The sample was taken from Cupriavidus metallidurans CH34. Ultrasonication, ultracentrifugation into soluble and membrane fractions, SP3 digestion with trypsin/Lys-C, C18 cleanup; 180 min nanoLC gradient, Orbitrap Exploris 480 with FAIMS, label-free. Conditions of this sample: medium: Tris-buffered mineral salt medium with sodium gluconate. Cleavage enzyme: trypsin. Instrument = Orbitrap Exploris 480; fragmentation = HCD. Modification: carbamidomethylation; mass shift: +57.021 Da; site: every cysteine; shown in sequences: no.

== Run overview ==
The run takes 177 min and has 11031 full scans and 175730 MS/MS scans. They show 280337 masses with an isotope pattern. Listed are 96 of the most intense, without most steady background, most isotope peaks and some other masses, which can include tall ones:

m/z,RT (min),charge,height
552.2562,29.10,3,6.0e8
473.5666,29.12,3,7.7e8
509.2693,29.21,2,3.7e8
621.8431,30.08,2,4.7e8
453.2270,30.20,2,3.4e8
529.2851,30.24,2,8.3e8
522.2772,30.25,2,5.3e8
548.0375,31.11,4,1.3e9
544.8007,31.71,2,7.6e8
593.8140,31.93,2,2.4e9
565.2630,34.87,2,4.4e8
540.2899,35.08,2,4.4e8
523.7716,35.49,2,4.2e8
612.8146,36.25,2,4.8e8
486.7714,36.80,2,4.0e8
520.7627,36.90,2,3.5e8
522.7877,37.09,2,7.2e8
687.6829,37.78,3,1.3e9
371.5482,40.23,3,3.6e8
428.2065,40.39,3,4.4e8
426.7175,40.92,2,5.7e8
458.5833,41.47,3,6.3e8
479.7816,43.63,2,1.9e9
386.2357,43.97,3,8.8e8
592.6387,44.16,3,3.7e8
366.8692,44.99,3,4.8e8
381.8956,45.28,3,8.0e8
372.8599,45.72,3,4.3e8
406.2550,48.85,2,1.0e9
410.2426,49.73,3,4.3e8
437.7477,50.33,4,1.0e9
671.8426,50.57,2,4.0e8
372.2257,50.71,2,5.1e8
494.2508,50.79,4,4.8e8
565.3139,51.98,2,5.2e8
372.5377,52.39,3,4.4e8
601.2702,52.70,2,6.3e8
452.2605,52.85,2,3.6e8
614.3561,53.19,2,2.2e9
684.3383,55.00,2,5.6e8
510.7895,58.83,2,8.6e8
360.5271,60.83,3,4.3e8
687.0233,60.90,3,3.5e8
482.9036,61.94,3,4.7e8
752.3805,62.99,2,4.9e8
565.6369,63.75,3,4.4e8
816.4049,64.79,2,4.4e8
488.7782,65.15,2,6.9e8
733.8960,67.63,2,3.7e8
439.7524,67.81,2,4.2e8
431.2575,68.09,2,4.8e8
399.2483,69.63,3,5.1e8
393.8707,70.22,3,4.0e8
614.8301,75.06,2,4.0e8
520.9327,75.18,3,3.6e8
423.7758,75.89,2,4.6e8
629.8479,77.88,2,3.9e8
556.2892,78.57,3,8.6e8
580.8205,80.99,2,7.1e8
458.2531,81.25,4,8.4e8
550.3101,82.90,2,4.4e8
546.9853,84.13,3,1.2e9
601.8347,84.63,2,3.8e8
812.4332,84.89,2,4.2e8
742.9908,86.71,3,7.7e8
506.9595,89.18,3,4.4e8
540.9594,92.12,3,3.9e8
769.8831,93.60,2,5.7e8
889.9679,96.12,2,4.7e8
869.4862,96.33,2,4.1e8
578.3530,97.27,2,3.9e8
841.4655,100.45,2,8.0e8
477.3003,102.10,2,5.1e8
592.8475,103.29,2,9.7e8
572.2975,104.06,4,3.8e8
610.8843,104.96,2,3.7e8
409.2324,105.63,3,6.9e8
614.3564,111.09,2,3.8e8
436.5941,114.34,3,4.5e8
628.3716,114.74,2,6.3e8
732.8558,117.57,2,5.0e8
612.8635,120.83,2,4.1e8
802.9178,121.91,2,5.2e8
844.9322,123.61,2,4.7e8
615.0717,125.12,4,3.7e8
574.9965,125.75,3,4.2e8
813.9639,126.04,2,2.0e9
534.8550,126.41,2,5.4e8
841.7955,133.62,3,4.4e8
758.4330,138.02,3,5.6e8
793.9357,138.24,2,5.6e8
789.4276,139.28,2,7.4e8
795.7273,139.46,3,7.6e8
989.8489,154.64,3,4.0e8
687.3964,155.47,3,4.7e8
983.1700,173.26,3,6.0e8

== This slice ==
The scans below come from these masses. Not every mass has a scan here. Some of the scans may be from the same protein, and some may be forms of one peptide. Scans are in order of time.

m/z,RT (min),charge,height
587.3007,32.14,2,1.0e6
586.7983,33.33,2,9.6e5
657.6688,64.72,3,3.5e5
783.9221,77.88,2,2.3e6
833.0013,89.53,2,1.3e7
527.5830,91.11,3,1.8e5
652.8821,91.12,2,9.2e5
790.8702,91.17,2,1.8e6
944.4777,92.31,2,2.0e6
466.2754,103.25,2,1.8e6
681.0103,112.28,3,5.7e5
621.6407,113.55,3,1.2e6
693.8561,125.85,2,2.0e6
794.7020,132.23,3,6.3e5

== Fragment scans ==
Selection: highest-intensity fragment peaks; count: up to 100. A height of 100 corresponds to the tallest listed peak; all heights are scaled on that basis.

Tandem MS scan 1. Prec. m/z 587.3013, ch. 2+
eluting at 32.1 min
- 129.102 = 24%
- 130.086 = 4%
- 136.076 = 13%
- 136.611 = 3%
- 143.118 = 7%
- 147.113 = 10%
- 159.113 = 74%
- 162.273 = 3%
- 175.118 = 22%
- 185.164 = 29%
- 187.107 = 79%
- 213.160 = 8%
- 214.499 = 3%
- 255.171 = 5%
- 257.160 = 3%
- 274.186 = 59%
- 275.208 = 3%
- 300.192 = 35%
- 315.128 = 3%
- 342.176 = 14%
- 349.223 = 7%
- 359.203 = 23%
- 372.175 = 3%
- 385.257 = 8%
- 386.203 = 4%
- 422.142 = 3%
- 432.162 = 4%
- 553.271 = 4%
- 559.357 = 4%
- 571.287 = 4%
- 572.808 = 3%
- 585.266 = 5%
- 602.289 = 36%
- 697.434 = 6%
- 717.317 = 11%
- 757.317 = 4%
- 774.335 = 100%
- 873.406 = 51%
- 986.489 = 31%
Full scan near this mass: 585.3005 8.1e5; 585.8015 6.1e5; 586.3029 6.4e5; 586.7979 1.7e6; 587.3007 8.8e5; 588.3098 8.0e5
Suggested sequence: SVLVGDNEPSR picked at isotope +1 (0.99)
Source protein: Replicase protein (repA, Q1LB00)
Marked peaks: 774.34 [y7]; 187.11 [b2]; 159.11 [a2]; 873.41 [y8]; 602.29 [y5]; 300.19 [b3]; 986.49 [y9]; 185.16 [internal VL-CO]; 359.20 [y3]; 175.12 [y1]; 342.18 [y3-NH3]; 717.32 [y6]; 213.16 [internal VL]; 585.27 [y5-NH3]; 757.32 [y7-NH3]

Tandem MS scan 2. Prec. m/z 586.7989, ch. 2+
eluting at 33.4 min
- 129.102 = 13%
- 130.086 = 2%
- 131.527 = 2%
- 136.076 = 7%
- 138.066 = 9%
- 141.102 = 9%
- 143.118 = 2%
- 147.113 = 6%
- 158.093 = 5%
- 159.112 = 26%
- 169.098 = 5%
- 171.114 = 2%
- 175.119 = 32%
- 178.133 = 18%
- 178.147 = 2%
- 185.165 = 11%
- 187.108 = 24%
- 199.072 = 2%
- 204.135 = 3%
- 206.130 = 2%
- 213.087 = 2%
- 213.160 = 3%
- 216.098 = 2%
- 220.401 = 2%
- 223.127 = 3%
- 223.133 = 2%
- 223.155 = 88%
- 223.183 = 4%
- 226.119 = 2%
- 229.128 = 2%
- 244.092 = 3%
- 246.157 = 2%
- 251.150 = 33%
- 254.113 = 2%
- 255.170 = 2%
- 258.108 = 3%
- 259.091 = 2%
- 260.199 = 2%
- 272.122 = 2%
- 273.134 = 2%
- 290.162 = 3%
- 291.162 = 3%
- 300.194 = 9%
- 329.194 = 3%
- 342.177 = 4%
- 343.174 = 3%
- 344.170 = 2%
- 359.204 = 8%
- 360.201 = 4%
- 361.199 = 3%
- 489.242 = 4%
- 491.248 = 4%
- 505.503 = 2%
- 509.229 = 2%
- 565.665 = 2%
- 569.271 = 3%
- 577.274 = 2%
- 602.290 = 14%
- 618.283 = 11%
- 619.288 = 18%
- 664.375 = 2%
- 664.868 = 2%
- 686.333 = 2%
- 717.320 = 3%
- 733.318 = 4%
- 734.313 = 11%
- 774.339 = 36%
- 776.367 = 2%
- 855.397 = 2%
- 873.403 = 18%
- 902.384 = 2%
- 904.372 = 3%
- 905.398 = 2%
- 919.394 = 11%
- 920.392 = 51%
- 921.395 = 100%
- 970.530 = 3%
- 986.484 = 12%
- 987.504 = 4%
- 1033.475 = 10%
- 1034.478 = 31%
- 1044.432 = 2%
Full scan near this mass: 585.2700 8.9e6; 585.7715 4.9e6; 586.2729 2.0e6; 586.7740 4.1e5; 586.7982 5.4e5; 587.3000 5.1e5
Suggested sequence: SVLVGDNEPSR (0.99)
Source protein: Replicase protein (repA, Q1LB00)
Marked peaks: 774.34 [y7]; 175.12 [y1]; 159.11 [a2]; 187.11 [b2]; 873.40 [y8]; 602.29 [y5]; 986.48 [y9]; 300.19 [b3]; 359.20 [y3]; 169.10 [b2-H2O]; 158.09 [y1-NH3]; 342.18 [y3-NH3]; 717.32 [y6]; 272.12 [internal VGD]; 855.40 [y8-H2O]
Probable co-eluting peptide: HIWDEENAR, 2+, precursor 585.27. Ions: 246.16 [y2]; 251.15 [b2]; 360.20 [y3]; 489.24 [y4]; 618.28 [y5]; 919.39 [y7]

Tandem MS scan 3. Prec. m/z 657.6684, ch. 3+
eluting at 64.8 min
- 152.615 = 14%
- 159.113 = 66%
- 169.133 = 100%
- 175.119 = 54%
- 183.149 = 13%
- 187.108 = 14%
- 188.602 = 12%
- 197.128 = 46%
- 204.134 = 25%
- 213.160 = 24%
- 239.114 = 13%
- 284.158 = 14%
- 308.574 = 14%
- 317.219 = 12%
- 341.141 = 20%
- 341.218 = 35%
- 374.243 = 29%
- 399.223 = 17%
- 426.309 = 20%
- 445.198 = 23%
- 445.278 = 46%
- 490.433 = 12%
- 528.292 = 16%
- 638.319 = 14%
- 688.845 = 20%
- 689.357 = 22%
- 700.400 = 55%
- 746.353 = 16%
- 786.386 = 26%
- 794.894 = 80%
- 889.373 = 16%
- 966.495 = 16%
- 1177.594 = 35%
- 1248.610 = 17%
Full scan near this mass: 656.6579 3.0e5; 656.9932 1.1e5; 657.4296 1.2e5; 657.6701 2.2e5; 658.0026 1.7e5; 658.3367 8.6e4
Suggested sequence: SVPVPN[Deamidated]QAPNHEPLSIDR (0.85) / something unlisted (0.15)
Source protein: Replicase protein (repA, Q1LB00)
Marked peaks: 169.13 [internal VP-CO]; 794.89 [y14++]; 159.11 [a2]; 700.40 [y6]; 175.12 [y1]; 197.13 [internal VP]; 1177.59 [y10]; 786.39 [y14-NH3++]; 688.85 [y12++]; 1248.61 [y11]; 966.50 [y8]; 746.35 [y13++]; 284.16 [b3]; 187.11 [b2]

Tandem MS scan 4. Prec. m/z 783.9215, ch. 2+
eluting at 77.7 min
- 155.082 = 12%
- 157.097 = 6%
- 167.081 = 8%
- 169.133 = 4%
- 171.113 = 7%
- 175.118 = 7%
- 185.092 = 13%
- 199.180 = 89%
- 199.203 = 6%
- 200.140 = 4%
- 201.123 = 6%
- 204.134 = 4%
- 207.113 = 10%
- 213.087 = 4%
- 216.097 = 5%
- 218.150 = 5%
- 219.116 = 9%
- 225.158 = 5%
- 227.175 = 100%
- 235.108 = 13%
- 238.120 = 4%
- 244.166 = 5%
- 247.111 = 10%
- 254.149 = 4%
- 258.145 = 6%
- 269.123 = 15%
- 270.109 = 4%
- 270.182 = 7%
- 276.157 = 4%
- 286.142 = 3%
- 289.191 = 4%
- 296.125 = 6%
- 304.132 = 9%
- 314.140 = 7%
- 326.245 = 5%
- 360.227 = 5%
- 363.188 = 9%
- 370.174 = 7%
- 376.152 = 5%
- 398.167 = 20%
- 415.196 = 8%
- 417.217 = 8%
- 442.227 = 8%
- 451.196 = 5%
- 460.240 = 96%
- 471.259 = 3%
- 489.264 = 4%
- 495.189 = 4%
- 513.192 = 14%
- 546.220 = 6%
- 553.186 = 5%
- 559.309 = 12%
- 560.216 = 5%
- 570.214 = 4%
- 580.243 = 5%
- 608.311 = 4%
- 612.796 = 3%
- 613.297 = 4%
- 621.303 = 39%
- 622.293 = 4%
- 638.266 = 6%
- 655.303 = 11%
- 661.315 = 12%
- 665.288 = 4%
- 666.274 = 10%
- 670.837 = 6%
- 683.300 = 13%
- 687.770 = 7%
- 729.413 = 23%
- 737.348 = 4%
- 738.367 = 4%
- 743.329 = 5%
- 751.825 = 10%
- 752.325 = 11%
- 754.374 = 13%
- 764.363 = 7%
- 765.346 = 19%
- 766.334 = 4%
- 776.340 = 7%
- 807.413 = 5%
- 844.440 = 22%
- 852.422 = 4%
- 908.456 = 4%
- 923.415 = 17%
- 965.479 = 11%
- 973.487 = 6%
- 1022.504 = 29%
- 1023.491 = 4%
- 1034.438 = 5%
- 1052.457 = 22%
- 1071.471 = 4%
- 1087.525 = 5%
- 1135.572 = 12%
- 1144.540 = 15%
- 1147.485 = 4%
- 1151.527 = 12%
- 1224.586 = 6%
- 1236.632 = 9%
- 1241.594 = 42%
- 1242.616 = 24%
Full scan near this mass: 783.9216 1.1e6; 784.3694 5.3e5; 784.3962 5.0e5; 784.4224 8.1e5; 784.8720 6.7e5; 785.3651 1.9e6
Suggested sequence: IIVPGNEN[Deamidated]GLVPSEK (0.99)
Source protein: Replicase protein (repA, Q1LB00)
Marked peaks: 227.18 [b2]; 460.24 [y4]; 199.18 [a2]; 1241.59 [y12]; 621.30 [y12++]; 729.41 [y7]; 844.44 [y8]; 398.17 [internal PGNE]; 269.12 [internal PGN]; 1144.54 [y11]; 513.19 [internal PGNEN[Deamidated]]; 185.09 [internal PS]; 155.08 [internal PG]; 559.31 [y5]; 363.19 [y3]; 167.08 [internal PS-H2O]; 442.23 [y4-H2O]; 171.11 [internal GL]; 270.18 [internal GLV]; 670.84 [y13++]; 258.15 [y2-H2O]; 1224.59 [y12-NH3]; 157.10 [internal PS-CO]; 973.49 [y9]; 326.25 [b3]; 1087.53 [y10]; 613.30 [y12-NH3++ M+1]; 276.16 [y2]; 254.15 [internal VPG]; 570.21 [internal PGNEN[Deamidated]G]; 612.80 [y12-NH3++]

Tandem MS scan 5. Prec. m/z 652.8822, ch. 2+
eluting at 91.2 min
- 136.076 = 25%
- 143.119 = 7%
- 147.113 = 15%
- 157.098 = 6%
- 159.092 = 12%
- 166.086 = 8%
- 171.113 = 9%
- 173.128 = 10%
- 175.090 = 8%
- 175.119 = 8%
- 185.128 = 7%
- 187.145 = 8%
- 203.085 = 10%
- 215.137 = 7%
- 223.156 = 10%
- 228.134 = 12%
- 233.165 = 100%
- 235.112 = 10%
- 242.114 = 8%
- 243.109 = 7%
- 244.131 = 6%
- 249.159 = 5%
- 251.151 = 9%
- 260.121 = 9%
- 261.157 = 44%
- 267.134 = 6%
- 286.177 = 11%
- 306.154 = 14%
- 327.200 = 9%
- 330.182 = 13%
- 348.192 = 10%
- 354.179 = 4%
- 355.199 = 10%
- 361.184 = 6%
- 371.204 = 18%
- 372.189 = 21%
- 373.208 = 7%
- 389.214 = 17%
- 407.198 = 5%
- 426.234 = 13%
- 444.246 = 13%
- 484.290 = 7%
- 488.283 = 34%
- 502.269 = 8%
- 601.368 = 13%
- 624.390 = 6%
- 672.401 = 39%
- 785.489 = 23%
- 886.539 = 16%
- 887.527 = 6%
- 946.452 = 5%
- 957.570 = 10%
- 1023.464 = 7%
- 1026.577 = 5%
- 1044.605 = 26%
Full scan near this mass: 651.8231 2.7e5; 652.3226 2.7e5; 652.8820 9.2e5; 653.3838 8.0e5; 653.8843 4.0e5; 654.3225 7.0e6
Suggested sequence: LFSATIAIVQNK (0.99)
Source protein: Replicase protein (repA, Q1LB00)
Marked peaks: 233.17 [a2]; 261.16 [b2]; 672.40 [y6]; 488.28 [y4]; 1044.61 [b10]; 785.49 [y7]; 372.19 [y3-NH3]; 371.20 [y3-H2O]; 389.21 [y3]; 886.54 [y8]; 147.11 [y1]; 330.18 [b3-H2O]; 601.37 [y5]; 228.13 [internal VQ]; 286.18 [internal ATI]; 957.57 [y9]; 348.19 [b3]; 260.12 [internal SAT]; 242.11 [internal SAT-H2O]; 502.27 [b5-H2O]; 187.15 [internal TI-CO]; 243.11 [internal QN]; 373.21 [internal SATI]; 185.13 [internal IA]; 215.14 [internal TI]; 244.13 [y2-NH3]; 1026.58 [y10-H2O]

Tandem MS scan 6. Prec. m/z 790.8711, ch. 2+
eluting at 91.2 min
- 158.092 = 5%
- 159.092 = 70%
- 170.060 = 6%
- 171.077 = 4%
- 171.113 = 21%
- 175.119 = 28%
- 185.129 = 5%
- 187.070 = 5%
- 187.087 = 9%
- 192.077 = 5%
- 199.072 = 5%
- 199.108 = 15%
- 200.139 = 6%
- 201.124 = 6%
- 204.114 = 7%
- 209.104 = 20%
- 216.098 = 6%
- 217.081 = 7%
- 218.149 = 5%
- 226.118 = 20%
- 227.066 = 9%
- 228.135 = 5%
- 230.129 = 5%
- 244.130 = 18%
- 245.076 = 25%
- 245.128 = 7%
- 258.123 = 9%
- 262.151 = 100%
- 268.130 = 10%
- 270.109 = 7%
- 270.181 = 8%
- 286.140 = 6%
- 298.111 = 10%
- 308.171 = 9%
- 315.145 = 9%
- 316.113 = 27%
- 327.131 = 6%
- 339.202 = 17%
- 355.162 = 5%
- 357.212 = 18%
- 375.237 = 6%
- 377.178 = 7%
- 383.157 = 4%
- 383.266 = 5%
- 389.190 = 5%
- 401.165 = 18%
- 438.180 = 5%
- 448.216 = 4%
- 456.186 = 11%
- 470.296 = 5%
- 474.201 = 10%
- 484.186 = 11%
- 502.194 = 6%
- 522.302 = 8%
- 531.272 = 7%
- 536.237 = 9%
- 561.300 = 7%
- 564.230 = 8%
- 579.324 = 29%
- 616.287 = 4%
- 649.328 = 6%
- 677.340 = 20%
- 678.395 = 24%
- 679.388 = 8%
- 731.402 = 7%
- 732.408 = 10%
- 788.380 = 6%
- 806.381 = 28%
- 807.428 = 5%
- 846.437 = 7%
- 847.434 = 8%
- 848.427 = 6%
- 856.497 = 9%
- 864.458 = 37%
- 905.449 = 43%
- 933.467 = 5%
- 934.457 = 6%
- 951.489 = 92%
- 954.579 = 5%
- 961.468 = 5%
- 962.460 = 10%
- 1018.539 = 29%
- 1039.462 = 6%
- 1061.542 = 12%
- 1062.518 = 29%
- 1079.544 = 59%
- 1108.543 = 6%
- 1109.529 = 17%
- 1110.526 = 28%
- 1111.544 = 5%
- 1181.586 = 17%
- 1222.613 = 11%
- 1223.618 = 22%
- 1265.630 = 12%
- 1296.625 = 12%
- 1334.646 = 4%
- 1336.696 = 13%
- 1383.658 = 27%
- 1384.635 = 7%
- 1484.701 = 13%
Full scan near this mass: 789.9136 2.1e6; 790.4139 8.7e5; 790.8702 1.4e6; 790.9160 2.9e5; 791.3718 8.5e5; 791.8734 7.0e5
Suggested sequence: EDAWQSGEVGFLSR (0.99)
Source protein: Replicase protein (repA, Q1LB00)
Marked peaks: 262.15 [y2]; 951.49 [y9]; 159.09 [immonium W]; 1079.54 [y10]; 864.46 [y8]; 579.32 [y5]; 1062.52 [y10-NH3]; 175.12 [y1]; 316.11 [b3]; 245.08 [b2]; 678.40 [y6]; 1061.54 [y10-H2O]; 1265.63 [y11]; 484.19 [b4-H2O]; 474.20 [a4]; 268.13 [internal GEV-H2O]; 258.12 [internal AW]; 315.15 [internal WQ]; 227.07 [b2-H2O]; 522.30 [y4]; 847.43 [y8-NH3]; 846.44 [y8-H2O]; 217.08 [a2]; 245.13 [y2-NH3]; 531.27 [y10-H2O++]; 286.14 [internal GEV]; 201.12 [internal LS]; 934.46 [y9-NH3]; 216.10 [internal QS]; 502.19 [b4]; 375.24 [y3]; 230.13 [internal AW-CO]; 807.43 [y7]; 158.09 [y1-NH3]; 187.07 [internal DA]; 933.47 [y9-H2O]

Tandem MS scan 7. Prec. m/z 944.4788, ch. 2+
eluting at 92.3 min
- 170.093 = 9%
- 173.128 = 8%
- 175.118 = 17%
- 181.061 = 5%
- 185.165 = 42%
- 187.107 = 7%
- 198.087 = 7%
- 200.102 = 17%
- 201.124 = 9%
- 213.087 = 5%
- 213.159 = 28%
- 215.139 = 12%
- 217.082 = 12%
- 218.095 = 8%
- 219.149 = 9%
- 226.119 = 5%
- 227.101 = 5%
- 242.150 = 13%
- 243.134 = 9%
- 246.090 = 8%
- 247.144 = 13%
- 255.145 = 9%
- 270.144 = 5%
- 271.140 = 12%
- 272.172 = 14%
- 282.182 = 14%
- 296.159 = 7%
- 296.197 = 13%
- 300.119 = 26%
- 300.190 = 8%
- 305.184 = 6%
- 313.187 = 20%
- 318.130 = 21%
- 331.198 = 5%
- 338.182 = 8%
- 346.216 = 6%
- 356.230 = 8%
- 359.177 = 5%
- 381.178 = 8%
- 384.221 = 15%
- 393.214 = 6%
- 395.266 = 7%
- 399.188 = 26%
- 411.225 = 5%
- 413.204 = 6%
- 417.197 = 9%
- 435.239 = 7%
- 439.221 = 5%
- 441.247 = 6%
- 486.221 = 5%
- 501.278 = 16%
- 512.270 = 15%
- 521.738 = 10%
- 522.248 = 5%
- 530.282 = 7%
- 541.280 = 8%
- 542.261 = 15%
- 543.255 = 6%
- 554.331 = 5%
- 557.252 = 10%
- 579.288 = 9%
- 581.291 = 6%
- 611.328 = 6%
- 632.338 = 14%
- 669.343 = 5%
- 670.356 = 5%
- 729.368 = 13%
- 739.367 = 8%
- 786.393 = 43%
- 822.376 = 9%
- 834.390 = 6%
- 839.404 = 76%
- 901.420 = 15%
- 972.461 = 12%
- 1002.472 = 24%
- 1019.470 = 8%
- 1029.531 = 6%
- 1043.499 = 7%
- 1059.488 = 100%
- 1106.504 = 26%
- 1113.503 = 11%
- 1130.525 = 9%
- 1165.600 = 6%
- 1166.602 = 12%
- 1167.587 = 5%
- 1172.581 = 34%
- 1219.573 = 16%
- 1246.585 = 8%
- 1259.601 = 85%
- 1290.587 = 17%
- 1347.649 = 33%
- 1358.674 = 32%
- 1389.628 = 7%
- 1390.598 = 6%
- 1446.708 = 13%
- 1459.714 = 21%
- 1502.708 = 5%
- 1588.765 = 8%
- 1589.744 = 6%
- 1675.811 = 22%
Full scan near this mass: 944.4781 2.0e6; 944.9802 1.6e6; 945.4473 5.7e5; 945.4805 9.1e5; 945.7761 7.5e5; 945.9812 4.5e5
Suggested sequence: LVSETVSLGYPYGSYPR (0.99)
Source protein: Replicase protein (repA, Q1LB00)
Marked peaks: 1059.49 [y9]; 1259.60 [y11]; 839.40 [y7]; 185.17 [a2]; 1172.58 [y10]; 1358.67 [y12]; 213.16 [b2]; 300.12 [internal SET-H2O]; 1002.47 [y8]; 1675.81 [y15]; 318.13 [internal SET]; 1459.71 [y13]; 175.12 [y1]; 512.27 [b5-H2O]; 272.17 [y2]; 282.18 [b3-H2O]; 217.08 [internal SE]; 521.74 [y9-NH3++]; 417.20 [internal VSET]; 255.15 [y2-NH3]; 822.38 [y7-NH3]; 201.12 [internal TV]; 579.29 [y5]; 300.19 [b3]; 173.13 [internal TV-CO]; 1588.77 [y14]; 530.28 [b5]; 187.11 [internal VS]; 435.24 [y3]; 411.23 [b4-H2O]

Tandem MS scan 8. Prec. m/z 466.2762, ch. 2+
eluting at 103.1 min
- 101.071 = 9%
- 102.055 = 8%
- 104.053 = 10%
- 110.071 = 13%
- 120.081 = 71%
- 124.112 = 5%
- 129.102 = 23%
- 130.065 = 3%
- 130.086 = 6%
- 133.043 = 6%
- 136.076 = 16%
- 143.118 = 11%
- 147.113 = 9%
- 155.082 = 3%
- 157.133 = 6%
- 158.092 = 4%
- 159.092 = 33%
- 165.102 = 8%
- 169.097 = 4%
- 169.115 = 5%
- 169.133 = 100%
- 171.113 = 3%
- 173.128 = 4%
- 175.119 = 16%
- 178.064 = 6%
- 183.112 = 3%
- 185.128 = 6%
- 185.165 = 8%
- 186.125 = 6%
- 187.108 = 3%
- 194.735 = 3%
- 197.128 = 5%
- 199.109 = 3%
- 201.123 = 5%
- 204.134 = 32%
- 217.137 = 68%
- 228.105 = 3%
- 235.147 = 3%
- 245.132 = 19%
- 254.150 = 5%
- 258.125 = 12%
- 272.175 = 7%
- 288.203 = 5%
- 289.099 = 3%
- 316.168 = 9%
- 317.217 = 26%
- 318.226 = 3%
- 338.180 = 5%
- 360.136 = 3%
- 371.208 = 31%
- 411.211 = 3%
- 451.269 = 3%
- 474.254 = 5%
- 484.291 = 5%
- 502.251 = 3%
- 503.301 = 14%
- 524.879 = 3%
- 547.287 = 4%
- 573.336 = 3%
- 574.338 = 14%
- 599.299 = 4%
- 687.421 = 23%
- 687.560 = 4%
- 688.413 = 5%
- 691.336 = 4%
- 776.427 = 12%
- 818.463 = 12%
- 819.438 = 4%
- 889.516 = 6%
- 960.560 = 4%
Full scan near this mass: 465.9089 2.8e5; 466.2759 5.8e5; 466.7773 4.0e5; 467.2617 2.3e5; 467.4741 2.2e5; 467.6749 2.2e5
Suggested sequence: LMLAWIGK (0.99)
Source protein: Replicase protein (repA, Q1LB00)
Marked peaks: 217.14 [a2]; 159.09 [immonium W]; 204.13 [y2]; 371.21 [internal LAW]; 317.22 [y3]; 129.10 [y1-H2O]; 687.42 [y6]; 245.13 [b2]; 503.30 [y4]; 574.34 [y5]; 818.46 [y7]; 104.05 [immonium M]; 147.11 [y1]; 316.17 [internal MLA]; 130.09 [y1-NH3]; 186.13 [y2-H2O]; 484.29 [internal LAWI]; 187.11 [y2-NH3]; 502.25 [internal MLAW]

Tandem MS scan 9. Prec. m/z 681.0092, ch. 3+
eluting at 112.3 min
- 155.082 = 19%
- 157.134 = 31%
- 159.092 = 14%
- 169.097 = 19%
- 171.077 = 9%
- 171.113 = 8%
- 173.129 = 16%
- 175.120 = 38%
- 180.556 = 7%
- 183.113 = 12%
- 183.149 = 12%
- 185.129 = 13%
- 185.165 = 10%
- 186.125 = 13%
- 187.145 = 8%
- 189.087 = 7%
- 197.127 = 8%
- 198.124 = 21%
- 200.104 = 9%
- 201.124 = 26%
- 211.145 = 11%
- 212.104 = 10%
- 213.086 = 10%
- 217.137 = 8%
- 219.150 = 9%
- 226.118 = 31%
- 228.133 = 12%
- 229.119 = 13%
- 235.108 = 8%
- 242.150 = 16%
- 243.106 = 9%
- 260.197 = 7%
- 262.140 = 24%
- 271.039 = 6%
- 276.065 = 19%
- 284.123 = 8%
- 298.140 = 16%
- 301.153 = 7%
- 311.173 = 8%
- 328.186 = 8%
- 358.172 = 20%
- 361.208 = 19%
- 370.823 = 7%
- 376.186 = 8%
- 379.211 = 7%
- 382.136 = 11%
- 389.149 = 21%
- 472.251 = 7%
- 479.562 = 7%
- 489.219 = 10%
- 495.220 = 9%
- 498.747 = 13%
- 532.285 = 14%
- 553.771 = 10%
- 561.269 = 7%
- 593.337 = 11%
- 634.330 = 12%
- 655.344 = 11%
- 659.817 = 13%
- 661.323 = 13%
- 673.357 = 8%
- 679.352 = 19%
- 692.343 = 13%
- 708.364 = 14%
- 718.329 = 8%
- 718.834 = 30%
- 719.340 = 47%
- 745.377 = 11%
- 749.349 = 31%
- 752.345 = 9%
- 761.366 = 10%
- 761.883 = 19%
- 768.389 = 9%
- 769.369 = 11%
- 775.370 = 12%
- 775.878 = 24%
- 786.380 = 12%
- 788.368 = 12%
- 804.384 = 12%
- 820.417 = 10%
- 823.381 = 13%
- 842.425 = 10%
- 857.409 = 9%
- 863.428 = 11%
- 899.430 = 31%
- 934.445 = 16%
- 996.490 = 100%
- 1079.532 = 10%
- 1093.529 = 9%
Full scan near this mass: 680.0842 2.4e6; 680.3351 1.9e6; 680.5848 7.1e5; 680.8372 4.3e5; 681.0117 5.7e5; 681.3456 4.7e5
Suggested sequence: TSGNISLMIQPGYFTQQR (0.99)
Source protein: Replicase protein (repA, Q1LB00)
Marked peaks: 996.49 [y8]; 175.12 [y1]; 899.43 [y7]; 775.88 [y13-H2O++]; 358.17 [internal TQQ]; 679.35 [y5]; 532.29 [y4]; 498.75 [y8++]; 804.38 [b8]; 786.38 [b8-H2O]; 655.34 [b7-H2O]; 842.43 [y6]; 553.77 [y9-H2O++]; 171.08 [b2-H2O]; 673.36 [b7]; 189.09 [b2]

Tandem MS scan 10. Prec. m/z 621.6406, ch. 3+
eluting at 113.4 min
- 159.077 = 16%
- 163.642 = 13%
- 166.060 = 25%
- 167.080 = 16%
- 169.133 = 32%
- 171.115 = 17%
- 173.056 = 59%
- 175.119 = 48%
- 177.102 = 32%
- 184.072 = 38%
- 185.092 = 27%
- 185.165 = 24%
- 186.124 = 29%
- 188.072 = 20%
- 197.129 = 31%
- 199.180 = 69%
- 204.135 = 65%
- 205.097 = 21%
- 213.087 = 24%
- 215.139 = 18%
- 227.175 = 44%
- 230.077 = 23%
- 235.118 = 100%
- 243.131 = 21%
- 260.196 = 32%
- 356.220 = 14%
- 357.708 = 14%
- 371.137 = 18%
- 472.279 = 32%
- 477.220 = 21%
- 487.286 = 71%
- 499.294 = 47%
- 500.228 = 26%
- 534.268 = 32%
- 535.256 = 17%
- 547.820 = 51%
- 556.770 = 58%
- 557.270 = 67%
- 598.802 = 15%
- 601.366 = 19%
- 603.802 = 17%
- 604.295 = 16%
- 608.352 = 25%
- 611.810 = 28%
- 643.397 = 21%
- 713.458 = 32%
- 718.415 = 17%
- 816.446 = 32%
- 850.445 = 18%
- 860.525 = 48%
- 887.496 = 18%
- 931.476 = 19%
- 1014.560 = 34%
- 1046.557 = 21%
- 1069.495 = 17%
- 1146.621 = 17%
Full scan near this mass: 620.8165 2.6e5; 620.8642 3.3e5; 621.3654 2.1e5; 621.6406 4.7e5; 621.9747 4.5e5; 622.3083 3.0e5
Suggested sequence: unassigned

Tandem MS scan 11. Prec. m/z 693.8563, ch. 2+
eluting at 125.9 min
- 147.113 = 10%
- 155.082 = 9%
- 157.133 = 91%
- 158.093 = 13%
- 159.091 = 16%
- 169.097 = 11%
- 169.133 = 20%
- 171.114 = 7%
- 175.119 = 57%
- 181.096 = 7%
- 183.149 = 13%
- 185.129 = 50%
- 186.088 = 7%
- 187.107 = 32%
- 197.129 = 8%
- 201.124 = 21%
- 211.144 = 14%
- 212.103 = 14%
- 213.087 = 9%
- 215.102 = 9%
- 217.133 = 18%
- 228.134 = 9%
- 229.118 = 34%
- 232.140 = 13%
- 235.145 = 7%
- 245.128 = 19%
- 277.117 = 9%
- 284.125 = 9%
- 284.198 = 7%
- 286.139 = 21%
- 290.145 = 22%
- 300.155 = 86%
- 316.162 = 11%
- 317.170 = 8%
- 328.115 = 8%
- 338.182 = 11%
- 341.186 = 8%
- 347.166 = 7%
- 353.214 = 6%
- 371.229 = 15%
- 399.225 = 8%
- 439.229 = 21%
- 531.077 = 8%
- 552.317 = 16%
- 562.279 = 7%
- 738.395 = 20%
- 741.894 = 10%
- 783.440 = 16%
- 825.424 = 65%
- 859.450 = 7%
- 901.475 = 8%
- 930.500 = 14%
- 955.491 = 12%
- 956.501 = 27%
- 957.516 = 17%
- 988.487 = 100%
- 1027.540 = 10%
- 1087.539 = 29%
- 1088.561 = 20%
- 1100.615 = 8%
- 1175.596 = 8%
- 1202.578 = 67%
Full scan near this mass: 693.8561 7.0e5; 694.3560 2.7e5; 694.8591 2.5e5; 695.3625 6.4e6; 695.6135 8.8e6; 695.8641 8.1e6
Suggested sequence: ALDVYSWLTYR (0.99)
Source protein: Replicase protein (repA, Q1LB00)
Marked peaks: 988.49 [y7]; 157.13 [a2]; 300.16 [b3]; 1202.58 [y9]; 825.42 [y6]; 175.12 [y1]; 185.13 [b2]; 229.12 [internal LD]; 187.11 [internal DV-CO]; 439.23 [y3]; 201.12 [internal LD-CO]; 738.40 [y5]; 159.09 [immonium W]; 552.32 [y4]; 371.23 [a4]; 158.09 [y1-NH3]; 338.18 [y2]; 215.10 [internal DV]; 399.23 [b4]; 562.28 [b5]

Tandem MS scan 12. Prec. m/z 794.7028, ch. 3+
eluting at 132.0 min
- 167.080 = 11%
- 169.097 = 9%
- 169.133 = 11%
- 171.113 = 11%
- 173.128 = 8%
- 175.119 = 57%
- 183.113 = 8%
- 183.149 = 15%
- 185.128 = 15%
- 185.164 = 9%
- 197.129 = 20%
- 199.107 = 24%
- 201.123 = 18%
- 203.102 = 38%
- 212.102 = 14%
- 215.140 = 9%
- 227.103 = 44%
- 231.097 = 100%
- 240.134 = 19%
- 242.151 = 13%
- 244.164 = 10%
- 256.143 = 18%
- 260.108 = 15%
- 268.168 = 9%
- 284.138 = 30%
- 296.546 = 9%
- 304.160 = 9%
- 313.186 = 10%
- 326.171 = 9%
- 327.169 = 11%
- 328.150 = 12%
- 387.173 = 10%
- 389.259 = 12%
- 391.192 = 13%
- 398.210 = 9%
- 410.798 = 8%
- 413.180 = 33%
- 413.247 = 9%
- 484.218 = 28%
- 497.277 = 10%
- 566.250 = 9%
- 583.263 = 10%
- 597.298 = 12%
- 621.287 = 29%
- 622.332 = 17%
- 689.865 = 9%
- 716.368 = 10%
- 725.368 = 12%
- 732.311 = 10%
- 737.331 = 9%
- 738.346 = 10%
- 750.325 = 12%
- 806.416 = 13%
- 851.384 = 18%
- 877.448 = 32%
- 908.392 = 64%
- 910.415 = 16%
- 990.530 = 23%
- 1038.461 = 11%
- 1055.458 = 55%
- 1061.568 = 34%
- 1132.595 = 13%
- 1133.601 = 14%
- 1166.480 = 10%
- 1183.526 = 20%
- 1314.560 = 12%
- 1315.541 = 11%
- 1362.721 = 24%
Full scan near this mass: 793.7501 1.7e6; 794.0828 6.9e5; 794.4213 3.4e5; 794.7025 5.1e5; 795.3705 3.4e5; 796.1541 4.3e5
Suggested sequence: TEIPWEALQMQFGTETESER (0.99)
Source protein: Replicase protein (repA, Q1LB00)
Marked peaks: 231.10 [b2]; 908.39 [y8]; 175.12 [y1]; 1055.46 [y9]; 203.10 [a2]; 413.18 [internal PWE]; 621.29 [y5]; 484.22 [internal PWEA]; 1183.53 [y10]; 391.19 [y3]; 1314.56 [y11]; 597.30 [internal PWEAL]; 750.33 [y6]; 313.19 [internal ALQ]; 732.31 [y6-H2O]; 583.26 [y10-H2O++]; 738.35 [b6-H2O]; 326.17 [b3-H2O]; 304.16 [y2]

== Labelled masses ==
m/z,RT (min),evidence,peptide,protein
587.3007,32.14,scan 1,SVLVGDNEPSR picked at isotope +1,repA
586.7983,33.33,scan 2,SVLVGDNEPSR,repA
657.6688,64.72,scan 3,SVPVPN[Deamidated]QAPNHEPLSIDR,repA
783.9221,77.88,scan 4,IIVPGNEN[Deamidated]GLVPSEK,repA
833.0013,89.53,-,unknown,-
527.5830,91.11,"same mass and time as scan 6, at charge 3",EDAWQSGEVGFLSR,repA
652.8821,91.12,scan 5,LFSATIAIVQNK,repA
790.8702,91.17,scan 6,EDAWQSGEVGFLSR,repA
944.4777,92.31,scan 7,LVSETVSLGYPYGSYPR,repA
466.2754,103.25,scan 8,LMLAWIGK,repA
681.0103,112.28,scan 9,TSGNISLMIQPGYFTQQR,repA
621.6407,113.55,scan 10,unknown,-
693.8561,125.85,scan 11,ALDVYSWLTYR,repA
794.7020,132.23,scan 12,TEIPWEALQMQFGTETESER,repA

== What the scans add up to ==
- Scans 1, 2, 3, 4, 5, 6, 7, 8, 9, 11 and 12: 10 peptides of Replicase protein (repA, Q1LB00). These scans cover residues 14-39, 53-66, 88-105, 116-140, 196-225, 284-294 and 302-321 of its 364 residues.